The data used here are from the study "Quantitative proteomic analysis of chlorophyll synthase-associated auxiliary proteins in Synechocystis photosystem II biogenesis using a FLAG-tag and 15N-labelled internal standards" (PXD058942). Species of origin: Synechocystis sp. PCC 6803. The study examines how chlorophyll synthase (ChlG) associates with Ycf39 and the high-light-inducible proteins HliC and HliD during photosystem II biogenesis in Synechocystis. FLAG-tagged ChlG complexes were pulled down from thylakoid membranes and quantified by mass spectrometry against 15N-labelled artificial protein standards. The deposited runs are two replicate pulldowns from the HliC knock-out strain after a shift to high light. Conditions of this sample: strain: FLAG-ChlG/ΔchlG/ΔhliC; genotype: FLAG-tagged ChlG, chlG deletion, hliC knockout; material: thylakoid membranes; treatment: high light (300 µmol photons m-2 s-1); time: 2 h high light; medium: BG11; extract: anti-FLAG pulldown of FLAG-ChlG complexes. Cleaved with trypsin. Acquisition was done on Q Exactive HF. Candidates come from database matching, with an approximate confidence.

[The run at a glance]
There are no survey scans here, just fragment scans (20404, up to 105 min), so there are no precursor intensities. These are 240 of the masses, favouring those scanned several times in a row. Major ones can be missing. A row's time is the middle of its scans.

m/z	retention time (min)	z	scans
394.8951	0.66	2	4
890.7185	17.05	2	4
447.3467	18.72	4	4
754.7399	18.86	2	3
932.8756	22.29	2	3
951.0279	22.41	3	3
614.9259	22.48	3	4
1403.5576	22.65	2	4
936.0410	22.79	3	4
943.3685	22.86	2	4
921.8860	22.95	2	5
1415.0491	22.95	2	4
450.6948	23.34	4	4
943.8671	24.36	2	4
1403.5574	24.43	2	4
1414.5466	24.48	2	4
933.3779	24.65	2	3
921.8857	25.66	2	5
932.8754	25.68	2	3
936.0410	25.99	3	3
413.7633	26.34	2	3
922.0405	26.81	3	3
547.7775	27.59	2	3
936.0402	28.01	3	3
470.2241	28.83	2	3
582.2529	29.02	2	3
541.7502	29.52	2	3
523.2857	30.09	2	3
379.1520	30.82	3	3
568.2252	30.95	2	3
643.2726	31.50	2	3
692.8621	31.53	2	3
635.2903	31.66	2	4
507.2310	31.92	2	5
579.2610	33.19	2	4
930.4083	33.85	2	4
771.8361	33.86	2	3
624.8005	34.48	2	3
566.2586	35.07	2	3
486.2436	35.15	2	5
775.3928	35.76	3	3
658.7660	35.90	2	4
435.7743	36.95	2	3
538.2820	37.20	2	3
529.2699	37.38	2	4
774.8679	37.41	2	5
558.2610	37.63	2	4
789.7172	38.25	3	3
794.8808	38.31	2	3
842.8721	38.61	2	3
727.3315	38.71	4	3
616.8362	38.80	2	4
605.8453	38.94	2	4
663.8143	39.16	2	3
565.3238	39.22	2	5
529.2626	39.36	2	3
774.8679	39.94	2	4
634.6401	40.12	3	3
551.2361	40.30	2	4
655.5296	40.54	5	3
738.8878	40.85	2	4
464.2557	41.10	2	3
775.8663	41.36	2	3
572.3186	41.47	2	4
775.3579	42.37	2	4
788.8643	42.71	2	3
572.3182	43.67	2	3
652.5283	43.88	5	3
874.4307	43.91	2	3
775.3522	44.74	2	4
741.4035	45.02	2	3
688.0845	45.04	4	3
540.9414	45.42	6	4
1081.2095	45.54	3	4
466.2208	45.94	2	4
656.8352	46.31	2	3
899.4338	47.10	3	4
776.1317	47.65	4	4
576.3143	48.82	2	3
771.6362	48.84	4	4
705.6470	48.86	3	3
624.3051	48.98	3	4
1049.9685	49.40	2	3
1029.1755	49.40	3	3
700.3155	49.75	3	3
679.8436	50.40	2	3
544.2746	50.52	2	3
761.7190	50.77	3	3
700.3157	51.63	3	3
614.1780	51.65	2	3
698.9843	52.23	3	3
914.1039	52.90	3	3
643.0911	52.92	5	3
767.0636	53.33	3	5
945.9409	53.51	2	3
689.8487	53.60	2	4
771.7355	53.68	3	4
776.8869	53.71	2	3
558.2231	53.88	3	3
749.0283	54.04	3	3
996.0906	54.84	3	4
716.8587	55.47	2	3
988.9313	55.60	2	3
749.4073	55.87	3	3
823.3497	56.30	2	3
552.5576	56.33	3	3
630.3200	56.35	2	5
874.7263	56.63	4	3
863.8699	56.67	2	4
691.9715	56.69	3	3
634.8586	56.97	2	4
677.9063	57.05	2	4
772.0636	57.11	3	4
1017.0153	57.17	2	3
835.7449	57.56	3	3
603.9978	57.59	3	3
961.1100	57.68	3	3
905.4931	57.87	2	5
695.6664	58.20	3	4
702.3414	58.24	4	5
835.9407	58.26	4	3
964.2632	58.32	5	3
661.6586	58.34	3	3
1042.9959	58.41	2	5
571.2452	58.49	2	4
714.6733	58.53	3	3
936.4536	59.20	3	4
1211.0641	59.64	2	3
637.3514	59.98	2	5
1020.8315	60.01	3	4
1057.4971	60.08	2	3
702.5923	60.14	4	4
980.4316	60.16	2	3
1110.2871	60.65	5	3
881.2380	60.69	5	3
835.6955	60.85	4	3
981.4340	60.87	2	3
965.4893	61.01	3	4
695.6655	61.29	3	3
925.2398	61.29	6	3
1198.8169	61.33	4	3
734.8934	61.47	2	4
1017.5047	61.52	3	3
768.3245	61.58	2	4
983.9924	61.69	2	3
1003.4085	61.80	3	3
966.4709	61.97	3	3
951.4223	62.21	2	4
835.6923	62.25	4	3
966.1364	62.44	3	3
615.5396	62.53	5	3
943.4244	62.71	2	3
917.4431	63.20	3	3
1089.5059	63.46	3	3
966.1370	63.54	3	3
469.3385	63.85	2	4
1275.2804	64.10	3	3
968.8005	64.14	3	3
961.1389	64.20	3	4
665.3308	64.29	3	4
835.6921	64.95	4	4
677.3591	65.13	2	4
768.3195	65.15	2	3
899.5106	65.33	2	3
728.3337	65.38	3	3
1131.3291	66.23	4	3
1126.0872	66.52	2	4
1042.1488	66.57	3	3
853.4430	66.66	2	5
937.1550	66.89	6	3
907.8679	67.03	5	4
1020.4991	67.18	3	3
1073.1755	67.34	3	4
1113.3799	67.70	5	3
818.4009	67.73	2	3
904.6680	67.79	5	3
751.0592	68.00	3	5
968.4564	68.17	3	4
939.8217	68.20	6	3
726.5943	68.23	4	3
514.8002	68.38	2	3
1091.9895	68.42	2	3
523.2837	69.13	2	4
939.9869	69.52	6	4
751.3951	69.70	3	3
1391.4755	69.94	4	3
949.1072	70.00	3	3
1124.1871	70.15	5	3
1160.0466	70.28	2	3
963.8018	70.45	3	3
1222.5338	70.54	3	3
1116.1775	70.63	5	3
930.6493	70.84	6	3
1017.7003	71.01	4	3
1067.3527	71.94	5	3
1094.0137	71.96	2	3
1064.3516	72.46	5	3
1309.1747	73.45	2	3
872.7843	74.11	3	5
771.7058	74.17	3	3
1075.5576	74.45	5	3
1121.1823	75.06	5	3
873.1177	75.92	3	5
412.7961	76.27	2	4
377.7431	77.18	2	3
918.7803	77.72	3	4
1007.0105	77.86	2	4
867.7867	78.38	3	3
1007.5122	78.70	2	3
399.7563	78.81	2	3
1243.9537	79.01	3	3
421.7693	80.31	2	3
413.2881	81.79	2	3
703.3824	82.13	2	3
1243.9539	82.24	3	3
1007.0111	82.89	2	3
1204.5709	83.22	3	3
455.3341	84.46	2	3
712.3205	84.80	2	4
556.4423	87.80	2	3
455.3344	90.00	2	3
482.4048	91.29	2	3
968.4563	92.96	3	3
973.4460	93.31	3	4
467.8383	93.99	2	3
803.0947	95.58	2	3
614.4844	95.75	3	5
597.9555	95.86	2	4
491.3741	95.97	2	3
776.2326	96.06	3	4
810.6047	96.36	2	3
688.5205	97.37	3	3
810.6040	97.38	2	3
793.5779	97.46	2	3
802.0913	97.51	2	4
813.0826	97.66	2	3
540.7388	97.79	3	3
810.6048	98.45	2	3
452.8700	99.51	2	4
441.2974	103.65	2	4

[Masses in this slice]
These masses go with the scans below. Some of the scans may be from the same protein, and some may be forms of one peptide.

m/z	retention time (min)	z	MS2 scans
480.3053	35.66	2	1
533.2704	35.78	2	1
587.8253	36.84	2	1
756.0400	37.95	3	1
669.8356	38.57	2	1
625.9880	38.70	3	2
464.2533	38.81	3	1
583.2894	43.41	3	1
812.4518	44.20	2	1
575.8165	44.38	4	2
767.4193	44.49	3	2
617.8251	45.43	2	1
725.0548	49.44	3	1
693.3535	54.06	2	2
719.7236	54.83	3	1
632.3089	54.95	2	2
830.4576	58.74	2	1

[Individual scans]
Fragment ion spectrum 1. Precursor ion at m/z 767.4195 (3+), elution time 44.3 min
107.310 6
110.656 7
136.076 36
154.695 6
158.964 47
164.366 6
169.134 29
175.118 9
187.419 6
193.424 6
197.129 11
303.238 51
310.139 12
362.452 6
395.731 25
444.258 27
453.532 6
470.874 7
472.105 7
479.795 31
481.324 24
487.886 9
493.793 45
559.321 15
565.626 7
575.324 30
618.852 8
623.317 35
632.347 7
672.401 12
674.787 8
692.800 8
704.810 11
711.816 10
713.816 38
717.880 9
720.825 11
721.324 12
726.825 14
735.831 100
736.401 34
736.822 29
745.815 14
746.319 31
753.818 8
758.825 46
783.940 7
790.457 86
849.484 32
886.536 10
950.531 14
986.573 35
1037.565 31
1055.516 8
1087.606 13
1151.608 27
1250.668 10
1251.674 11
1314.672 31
Peptide call: KRPVPPDPVYNSTLLSM(ox)TIR [very high]
Fragment assignments:
  790.457 b7
  493.793 b9^2+
  136.076 Imm-Y
  623.317 y5
  986.573 b9
  736.401 y6
  849.484 y7
  1314.672 y11
  1037.565 y9
  575.324 b10^2+
  169.134 int PV-CO
  1151.608 y10
  444.258 b8^2+
  395.731 b7^2+
  481.324 b4
  559.321 y5-CH4SO
  950.531 y8
  1087.606 y10-CH4SO
  310.139 int PPD
  672.401 y6-CH4SO
  1251.674 y11-CH4SO 13C
  197.129 int PV
  886.536 y8-CH4SO
  1250.668 y11-CH4SO
  175.118 y1
  632.347 b11^2+

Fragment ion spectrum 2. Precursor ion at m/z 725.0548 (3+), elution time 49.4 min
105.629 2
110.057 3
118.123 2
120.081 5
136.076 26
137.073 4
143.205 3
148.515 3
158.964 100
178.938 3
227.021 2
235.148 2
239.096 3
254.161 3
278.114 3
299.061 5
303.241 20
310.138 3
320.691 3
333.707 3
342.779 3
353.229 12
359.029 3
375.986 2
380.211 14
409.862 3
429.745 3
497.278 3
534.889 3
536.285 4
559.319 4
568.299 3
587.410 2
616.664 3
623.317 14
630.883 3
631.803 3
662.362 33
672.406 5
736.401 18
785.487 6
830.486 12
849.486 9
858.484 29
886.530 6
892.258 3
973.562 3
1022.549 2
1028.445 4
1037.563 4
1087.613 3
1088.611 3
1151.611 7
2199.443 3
Peptide call: RPVPPDPVYNSTLLSM(ox)TIR picked at isotope +1 [very high]
Fragment assignments:
  662.362 b6
  858.484 b8
  136.076 Imm-Y
  736.401 y6
  623.317 y5
  380.211 b7^2+
  353.229 b3
  830.486 a8
  849.486 y7
  1151.611 y10
  785.487 y7-CH4SO
  886.530 y8-CH4SO
  672.406 y6-CH4SO
  559.319 y5-CH4SO
  536.285 y4
  1037.563 y9
  568.299 b10^2+
  254.161 b2
  1088.611 y10-CH4SO 13C
  973.562 y9-CH4SO
  1087.613 y10-CH4SO
  429.745 b8^2+
  310.138 int PPD
  278.114 int YN

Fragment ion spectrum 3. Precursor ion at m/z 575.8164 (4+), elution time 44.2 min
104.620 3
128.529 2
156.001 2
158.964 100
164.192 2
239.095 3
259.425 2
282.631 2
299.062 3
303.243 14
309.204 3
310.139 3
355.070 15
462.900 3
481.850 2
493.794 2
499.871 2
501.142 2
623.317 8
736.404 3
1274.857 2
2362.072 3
The same neutral mass as scan 1, in a different charge state and at about the same time. Recurring here: that scan's b9^2+, y5 and y6.
Peptide call: KRPVPPDPVYNSTLLSM(ox)TIR [low]
Fragment assignments:
  623.317 y5
  736.404 y6
  493.794 b9^2+

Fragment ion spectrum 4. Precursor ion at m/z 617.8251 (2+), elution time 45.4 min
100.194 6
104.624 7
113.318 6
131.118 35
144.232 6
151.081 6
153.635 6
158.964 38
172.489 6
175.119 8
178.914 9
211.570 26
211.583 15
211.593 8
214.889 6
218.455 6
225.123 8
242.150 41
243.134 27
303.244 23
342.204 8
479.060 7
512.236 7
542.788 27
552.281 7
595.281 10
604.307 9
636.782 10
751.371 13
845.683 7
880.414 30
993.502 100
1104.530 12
Peptide call: LQLEFTQAER [very high]
Fragment assignments:
  993.502 y8
  242.150 b2
  880.414 y7
  243.134 int LE
  751.371 y6
  1104.530 y9-NH3
  604.307 y5
  175.119 y1
  225.123 b2-NH3
  552.281 y9-H2O^2+

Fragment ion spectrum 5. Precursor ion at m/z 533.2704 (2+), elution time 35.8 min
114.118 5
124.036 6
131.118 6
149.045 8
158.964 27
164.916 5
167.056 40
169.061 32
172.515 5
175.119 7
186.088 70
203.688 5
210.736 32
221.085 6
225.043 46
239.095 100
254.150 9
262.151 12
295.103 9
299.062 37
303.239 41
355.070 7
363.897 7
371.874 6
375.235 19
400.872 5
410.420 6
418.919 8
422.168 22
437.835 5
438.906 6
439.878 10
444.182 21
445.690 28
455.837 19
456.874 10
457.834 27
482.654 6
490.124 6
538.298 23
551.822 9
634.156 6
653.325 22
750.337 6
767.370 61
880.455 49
Peptide call: GQINDYISR [very high]
Fragment assignments:
  186.088 b2
  767.370 y6
  880.455 y7
  169.061 b2-NH3
  538.298 y4
  653.325 y5
  375.235 y3
  262.151 y2
  175.119 y1
  750.337 y6-NH3

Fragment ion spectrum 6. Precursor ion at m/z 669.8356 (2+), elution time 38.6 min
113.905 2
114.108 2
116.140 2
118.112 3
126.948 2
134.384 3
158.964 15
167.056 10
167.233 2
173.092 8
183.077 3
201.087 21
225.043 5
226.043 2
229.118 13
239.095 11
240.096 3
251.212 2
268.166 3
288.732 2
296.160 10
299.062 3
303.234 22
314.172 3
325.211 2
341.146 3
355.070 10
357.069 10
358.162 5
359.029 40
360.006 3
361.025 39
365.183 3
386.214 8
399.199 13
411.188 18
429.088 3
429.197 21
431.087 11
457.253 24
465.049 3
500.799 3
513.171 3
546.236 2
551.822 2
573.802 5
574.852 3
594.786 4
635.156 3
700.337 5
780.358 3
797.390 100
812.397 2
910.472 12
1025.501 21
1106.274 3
Peptide call: EAIDLPQDAPNR [very high]
Fragment assignments:
  797.390 y7
  457.253 y4
  201.087 b2
  429.197 b4
  1025.501 y9
  411.188 b4-H2O
  229.118 int ID
  399.199 y7^2+
  910.472 y8
  296.160 b3-H2O
  173.092 a2
  386.214 y3
  700.337 y6
  314.172 b3
  341.146 int PQD
  183.077 b2-H2O
  780.358 y7-NH3

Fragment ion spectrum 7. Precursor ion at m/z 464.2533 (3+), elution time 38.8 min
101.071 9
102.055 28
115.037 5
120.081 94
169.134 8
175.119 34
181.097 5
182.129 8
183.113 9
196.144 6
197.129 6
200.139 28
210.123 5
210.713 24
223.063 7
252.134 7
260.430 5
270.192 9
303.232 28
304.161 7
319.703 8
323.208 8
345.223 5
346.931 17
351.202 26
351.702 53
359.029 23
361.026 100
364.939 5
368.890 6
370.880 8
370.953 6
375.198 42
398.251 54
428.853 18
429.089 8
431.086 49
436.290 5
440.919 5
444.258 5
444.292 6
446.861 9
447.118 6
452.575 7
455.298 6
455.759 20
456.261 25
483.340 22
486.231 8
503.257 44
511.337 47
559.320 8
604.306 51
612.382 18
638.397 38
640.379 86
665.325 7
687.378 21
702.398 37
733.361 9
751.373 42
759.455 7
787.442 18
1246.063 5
Relative to scan 4, this peptide measures about 156.10 Da heavier. The peaks in common include scan 4's y1, y5 and y6. Shifted by that mass: that scan's b2 to 398.251 (b3 here).
Peptide call: RLQLEFTQAER [very high]
Fragment assignments:
  120.081 Imm-F
  640.379 b5
  398.251 b3
  604.306 y5
  511.337 b4
  503.257 y4
  375.198 y3
  751.373 y6
  175.119 y1
  102.055 Imm-E
  483.340 a4
  787.442 b6
  612.382 a5
  101.071 Imm-Q
  270.192 b2
  733.361 y6-H2O
  486.231 y4-NH3
  759.455 a6
  252.134 y4^2+
  304.161 y2
Probable second peptide in the scan: QLQDVLGR, charge 2, m/z 464.76; its peaks: y3 345.223, y4 444.292, y5 559.320, y6 687.378

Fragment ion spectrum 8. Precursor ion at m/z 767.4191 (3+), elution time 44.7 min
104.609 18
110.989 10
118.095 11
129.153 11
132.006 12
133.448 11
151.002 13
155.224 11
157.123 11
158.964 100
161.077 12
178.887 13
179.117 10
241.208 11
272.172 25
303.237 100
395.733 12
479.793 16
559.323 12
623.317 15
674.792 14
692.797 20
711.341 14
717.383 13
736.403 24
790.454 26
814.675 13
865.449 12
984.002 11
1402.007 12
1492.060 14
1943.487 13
The same precursor as scan 1 and at about the same time. Shared peaks include scan 1's b7, b7^2+, y5 and y6.
Peptide call: KRPVPPDPVYNSTLLSM(ox)TIR [low]
Fragment assignments:
  790.454 b7
  736.403 y6
  623.317 y5
  717.383 b13-H2O^2+
  395.733 b7^2+
  559.323 y5-CH4SO

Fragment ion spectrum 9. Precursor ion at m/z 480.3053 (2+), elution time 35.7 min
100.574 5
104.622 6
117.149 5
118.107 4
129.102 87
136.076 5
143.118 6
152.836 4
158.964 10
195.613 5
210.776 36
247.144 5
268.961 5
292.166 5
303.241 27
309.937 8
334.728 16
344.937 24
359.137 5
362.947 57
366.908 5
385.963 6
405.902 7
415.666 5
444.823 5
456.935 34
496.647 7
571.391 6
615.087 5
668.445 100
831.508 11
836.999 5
Peptide call: KYPALLVR [high]
Fragment assignments:
  668.445 y6
  334.728 y6^2+
  831.508 y7
  571.391 y5
  136.076 Imm-Y
  292.166 b2

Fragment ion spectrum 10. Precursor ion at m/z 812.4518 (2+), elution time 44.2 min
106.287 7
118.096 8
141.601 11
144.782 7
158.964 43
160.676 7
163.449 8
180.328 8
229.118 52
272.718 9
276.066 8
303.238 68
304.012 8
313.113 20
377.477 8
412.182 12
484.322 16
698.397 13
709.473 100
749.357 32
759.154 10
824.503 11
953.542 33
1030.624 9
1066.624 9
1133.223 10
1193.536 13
Peptide call: VELDTIEDPKPLVR [high]
Fragment assignments:
  709.473 y6
  229.118 b2
  953.542 y8
  484.322 y4
  698.397 y12^2+
  824.503 y7
  1066.624 y9

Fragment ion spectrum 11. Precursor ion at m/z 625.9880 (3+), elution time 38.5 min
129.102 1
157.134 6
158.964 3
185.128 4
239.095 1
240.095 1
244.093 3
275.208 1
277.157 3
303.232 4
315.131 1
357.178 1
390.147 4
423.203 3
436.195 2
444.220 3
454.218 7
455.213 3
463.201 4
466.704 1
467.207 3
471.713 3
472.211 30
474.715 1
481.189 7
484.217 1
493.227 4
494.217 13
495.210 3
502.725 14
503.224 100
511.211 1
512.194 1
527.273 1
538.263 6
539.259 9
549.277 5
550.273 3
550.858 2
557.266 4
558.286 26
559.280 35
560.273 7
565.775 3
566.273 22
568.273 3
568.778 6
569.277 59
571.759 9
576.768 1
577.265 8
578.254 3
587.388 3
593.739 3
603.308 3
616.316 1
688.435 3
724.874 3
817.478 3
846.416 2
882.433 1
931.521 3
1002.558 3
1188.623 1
Peptide call: LANEIM(ox)DAANETGAAIKK [high]
Fragment assignments:
  157.134 a2
  185.128 b2
  688.435 y7
  587.388 y6
  817.478 y8
  724.874 y14^2+
  1002.558 y10
  931.521 y9
  846.416 y16^2+
  1188.623 y12
  129.102 y1-H2O
  275.208 y2

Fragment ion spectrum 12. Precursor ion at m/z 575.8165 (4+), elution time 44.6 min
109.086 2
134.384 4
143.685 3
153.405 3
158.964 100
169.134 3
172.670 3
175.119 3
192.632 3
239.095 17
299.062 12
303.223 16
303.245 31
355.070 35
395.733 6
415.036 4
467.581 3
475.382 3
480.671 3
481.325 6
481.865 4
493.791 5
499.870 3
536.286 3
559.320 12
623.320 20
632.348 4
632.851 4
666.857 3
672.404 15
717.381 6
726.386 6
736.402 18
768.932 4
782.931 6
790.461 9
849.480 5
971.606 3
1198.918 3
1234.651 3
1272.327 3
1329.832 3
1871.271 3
The same neutral mass as scan 1, at another charge and at about the same time. Recurring here: that scan's b7, b7^2+, b9^2+, b11^2+, y1, y5, y6 and y7.
Peptide call: KRPVPPDPVYNSTLLSM(ox)TIR [high]
Fragment assignments:
  623.320 y5
  736.402 y6
  672.404 y6-CH4SO
  559.320 y5-CH4SO
  790.461 b7
  782.931 b14^2+
  481.325 b4
  395.733 b7^2+
  717.381 b13-H2O^2+
  726.386 b13^2+
  493.791 b9^2+
  849.480 y7
  632.851 b11^2+ 13C
  632.348 b11^2+
  175.119 y1
  666.857 b12-H2O^2+
  536.286 y4

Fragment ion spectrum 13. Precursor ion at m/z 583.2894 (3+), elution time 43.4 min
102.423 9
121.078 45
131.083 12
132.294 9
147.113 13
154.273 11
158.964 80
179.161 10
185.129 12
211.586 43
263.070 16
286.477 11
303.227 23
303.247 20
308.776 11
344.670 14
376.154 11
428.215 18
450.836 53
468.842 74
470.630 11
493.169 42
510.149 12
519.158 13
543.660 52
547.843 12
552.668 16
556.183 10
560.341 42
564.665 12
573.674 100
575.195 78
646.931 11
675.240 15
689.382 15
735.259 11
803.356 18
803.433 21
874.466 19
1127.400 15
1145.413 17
Relative to scan 11, the neutral mass is about 128.10 Da lighter. Shared peaks include scan 11's b2. Moved by the same mass: that scan's y2 to 147.113 (y1 here), y7 to 560.341 (y6 here), y8 to 689.382 (y7 here), y9 to 803.433 (y8 here), y10 to 874.466 (y9 here).
Peptide call: LANEIM(ox)DAANETGAAIK [very high]
Fragment assignments:
  560.341 y6
  803.433 y8
  874.466 y9
  803.356 b7
  428.215 b4
  689.382 y7
  147.113 y1
  185.129 b2

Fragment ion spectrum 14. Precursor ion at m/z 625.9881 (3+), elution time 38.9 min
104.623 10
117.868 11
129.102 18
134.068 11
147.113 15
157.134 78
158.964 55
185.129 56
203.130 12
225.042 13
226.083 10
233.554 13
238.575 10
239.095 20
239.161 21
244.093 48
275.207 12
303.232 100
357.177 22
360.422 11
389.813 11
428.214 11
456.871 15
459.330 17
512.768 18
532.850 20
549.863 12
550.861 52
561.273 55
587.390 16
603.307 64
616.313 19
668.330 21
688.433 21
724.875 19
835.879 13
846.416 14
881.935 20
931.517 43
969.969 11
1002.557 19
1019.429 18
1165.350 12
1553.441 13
The same precursor as scan 11 and at about the same time. Recurring here: that scan's b2, y2, y6, y7, y9, y10, y14^2+ and y16^2+.
Peptide call: LANEIM(ox)DAANETGAAIKK [very high]
Fragment assignments:
  157.134 a2
  185.129 b2
  931.517 y9
  357.177 int NEI
  688.433 y7
  668.330 y13^2+
  881.935 y17^2+
  724.875 y14^2+
  1002.557 y10
  129.102 y1-H2O
  459.330 y4
  587.390 y6
  147.113 y1
  846.416 y16^2+
  275.207 y2
  428.214 b4

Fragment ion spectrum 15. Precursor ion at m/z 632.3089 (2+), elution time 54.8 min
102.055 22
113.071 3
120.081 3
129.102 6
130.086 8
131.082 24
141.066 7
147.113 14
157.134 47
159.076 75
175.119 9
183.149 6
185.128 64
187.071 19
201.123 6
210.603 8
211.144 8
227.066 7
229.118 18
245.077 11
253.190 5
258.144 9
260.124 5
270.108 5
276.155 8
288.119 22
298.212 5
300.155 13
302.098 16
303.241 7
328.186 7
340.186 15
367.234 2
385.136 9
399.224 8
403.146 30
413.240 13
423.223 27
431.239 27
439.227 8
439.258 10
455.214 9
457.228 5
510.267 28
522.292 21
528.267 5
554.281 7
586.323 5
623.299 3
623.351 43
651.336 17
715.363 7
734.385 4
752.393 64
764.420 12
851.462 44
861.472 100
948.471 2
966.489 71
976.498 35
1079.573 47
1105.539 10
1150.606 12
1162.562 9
Peptide call: TGEDPLEVFEK [very high]
Fragment assignments:
  861.472 y7
  159.076 b2
  976.498 y8
  403.146 b4
  423.223 y3
  431.239 y7^2+
  131.082 a2
  288.119 b3
  102.055 Imm-E
  522.292 y4
  187.071 int GE
  229.118 int EV
  651.336 y5
  302.098 int GED
  340.186 int PLE
  147.113 y1
  764.420 y6
  245.077 int ED
  1105.539 y9
  439.258 int PLEV
  385.136 b4-H2O
  1162.562 y10
  258.144 y2-H2O
  455.214 int EDPL
  130.086 y1-NH3
  276.155 y2
  211.144 int PL
  227.066 int ED-H2O
  715.363 int PLEVFE
  141.066 b2-H2O
  129.102 y1-H2O
  183.149 int PL-CO
  201.123 int EV-CO
  260.124 a3
  586.323 int PLEVF
  270.108 b3-H2O
  623.299 p-H2O^2+
  120.081 Imm-F
Probable second peptide in the scan: LALDVEIATYR, charge 2, m/z 632.35; its peaks: y1 175.119, b2 185.128, b3 298.212, b4 413.240, y3 439.227, y4 510.267, y5 623.351, y6 752.393, y7 851.462, y8 966.489, y9 1079.573, y10 1150.606

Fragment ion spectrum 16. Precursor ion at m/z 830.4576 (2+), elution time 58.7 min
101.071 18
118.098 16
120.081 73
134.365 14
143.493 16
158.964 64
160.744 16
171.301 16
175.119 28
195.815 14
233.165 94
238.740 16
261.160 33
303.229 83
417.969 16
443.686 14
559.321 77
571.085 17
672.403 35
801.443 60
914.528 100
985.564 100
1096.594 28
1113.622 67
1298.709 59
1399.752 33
Peptide call: IFTGQQALELGLVDR [very high]
Fragment assignments:
  985.564 y9
  914.528 y8
  233.165 a2
  559.321 y5
  120.081 Imm-F
  1113.622 y10
  801.443 y7
  1298.709 y12
  672.403 y6
  261.160 b2
  1399.752 y13
  175.119 y1
  1096.594 y10-NH3
  101.071 Imm-Q

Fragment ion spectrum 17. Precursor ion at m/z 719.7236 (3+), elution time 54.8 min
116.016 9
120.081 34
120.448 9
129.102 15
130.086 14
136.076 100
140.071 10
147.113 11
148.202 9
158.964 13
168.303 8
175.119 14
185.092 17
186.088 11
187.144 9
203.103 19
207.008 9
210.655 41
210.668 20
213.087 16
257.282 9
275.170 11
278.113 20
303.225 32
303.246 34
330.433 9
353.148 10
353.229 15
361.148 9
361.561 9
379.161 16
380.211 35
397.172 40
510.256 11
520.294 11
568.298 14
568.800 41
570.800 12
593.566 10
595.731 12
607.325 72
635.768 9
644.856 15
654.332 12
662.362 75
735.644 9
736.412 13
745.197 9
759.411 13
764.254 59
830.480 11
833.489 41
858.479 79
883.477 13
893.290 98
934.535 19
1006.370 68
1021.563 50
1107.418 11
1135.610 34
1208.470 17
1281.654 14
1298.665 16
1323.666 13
Peptide call: RPVPPDPVYNSTLLSMTIR picked at isotope +1 [very high]
Fragment assignments:
  136.076 Imm-Y
  858.479 b8
  662.362 b6
  607.325 y5
  1021.563 b9
  833.489 y7
  568.800 b10^2+ 13C
  380.211 b7^2+
  1135.610 b10
  278.113 int YN
  934.535 y8
  185.092 int PD-CO
  1298.665 y11
  213.087 int PD
  353.229 b3
  568.298 b10^2+
  175.119 y1
  1281.654 y11-NH3
  759.411 b7
  1323.666 b12
  520.294 y4

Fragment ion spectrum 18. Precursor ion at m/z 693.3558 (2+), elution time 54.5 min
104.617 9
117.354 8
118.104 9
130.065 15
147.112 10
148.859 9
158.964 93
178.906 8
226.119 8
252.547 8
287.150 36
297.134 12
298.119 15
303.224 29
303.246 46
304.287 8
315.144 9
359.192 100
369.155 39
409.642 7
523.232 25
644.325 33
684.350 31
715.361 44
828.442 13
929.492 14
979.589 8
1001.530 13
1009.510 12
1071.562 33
Peptide call: QWAATLAGLDPDK [very high]
Fragment assignments:
  359.192 y3
  715.361 y7
  369.155 b3-NH3
  287.150 a2
  1071.562 y11
  644.325 y6
  684.350 p-H2O^2+
  298.119 b2-NH3
  929.492 y9
  828.442 y8
  1009.510 b10-H2O
  297.134 b2-H2O
  147.112 y1
  315.144 b2

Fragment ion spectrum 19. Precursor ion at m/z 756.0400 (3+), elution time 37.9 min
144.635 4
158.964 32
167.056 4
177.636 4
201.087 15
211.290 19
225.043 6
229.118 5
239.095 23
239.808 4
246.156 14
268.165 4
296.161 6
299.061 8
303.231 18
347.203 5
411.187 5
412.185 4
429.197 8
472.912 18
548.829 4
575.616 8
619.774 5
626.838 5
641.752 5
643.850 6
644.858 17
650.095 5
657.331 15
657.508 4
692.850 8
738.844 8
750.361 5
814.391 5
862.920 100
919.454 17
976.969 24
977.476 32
Relative to scan 6, the neutral mass is about 927.44 Da heavier. The peaks in common include scan 6's b2 and b4. Moved by the same mass, divided by the ion's charge: scan 6's y7^2+ to 862.920 (y15^2+ here).
Peptide call: EAIDLPQDAPNRQEVQDTAR [very high]
Fragment assignments:
  862.920 y15^2+
  977.476 y17^2+ 13C
  976.969 y17^2+
  919.454 y16^2+
  657.331 y11^2+
  201.087 b2
  246.156 y2
  692.850 y12^2+
  429.197 b4
  296.161 b3-H2O
  411.187 b4-H2O
  814.391 y14^2+
  347.203 y3
  750.361 y13^2+
  229.118 int ID
  412.185 int PQDA

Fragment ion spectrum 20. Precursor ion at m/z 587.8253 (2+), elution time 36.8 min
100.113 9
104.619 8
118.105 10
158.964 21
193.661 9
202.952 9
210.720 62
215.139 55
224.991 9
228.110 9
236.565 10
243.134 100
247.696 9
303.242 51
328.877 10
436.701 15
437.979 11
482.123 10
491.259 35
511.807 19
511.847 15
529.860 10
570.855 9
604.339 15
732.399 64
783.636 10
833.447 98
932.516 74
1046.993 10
Peptide call: IEVTGAIASGTR [high]
Fragment assignments:
  243.134 b2
  833.447 y9
  932.516 y10
  732.399 y8
  215.139 a2
  491.259 y5
  604.339 y6

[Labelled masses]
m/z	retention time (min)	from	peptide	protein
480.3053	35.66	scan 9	KYPALLVR	slr0021
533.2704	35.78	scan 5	GQINDYISR	psb27
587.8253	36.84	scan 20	IEVTGAIASGTR	slr0021
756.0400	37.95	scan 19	EAIDLPQDAPNRQEVQDTAR	psb27
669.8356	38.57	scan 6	EAIDLPQDAPNR	psb27
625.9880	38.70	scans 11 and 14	LANEIM(ox)DAANETGAAIKK	rpsG
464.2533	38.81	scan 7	RLQLEFTQAER	psb27
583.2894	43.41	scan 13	LANEIM(ox)DAANETGAAIK	rpsG
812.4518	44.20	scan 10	VELDTIEDPKPLVR	slr0021
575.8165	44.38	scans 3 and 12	KRPVPPDPVYNSTLLSM(ox)TIR	rpsG
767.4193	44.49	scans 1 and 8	KRPVPPDPVYNSTLLSM(ox)TIR	rpsG
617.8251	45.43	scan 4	LQLEFTQAER	psb27
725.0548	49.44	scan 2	RPVPPDPVYNSTLLSM(ox)TIR picked at isotope +1	rpsG
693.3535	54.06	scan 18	QWAATLAGLDPDK	slr0021
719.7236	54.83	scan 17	RPVPPDPVYNSTLLSMTIR picked at isotope +1	rpsG
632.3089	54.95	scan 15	TGEDPLEVFEK	rpsG
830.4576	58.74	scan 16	IFTGQQALELGLVDR	slr0021

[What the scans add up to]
- Scans 1, 2, 11, 12, 13, 14, 15 and 17: 5 peptides of Small ribosomal subunit protein uS7 (rpsG, P74229). These scans cover residues 9-28, 54-64 and 120-137 of its 156 residues. Scans 3 and 8 may belong here too.
- Scans 4, 5, 6, 7 and 19: 5 peptides of Photosystem II lipoprotein Psb27 (psb27, P74367). These scans cover residues 48-76 and 118-128 of its 134 residues.
- Scans 9, 10, 16, 18 and 20: 5 peptides of Putative protease slr0021 (slr0021, Q55682). These scans cover residues 16-27, 41-48, 188-202 and 211-237 of its 277 residues.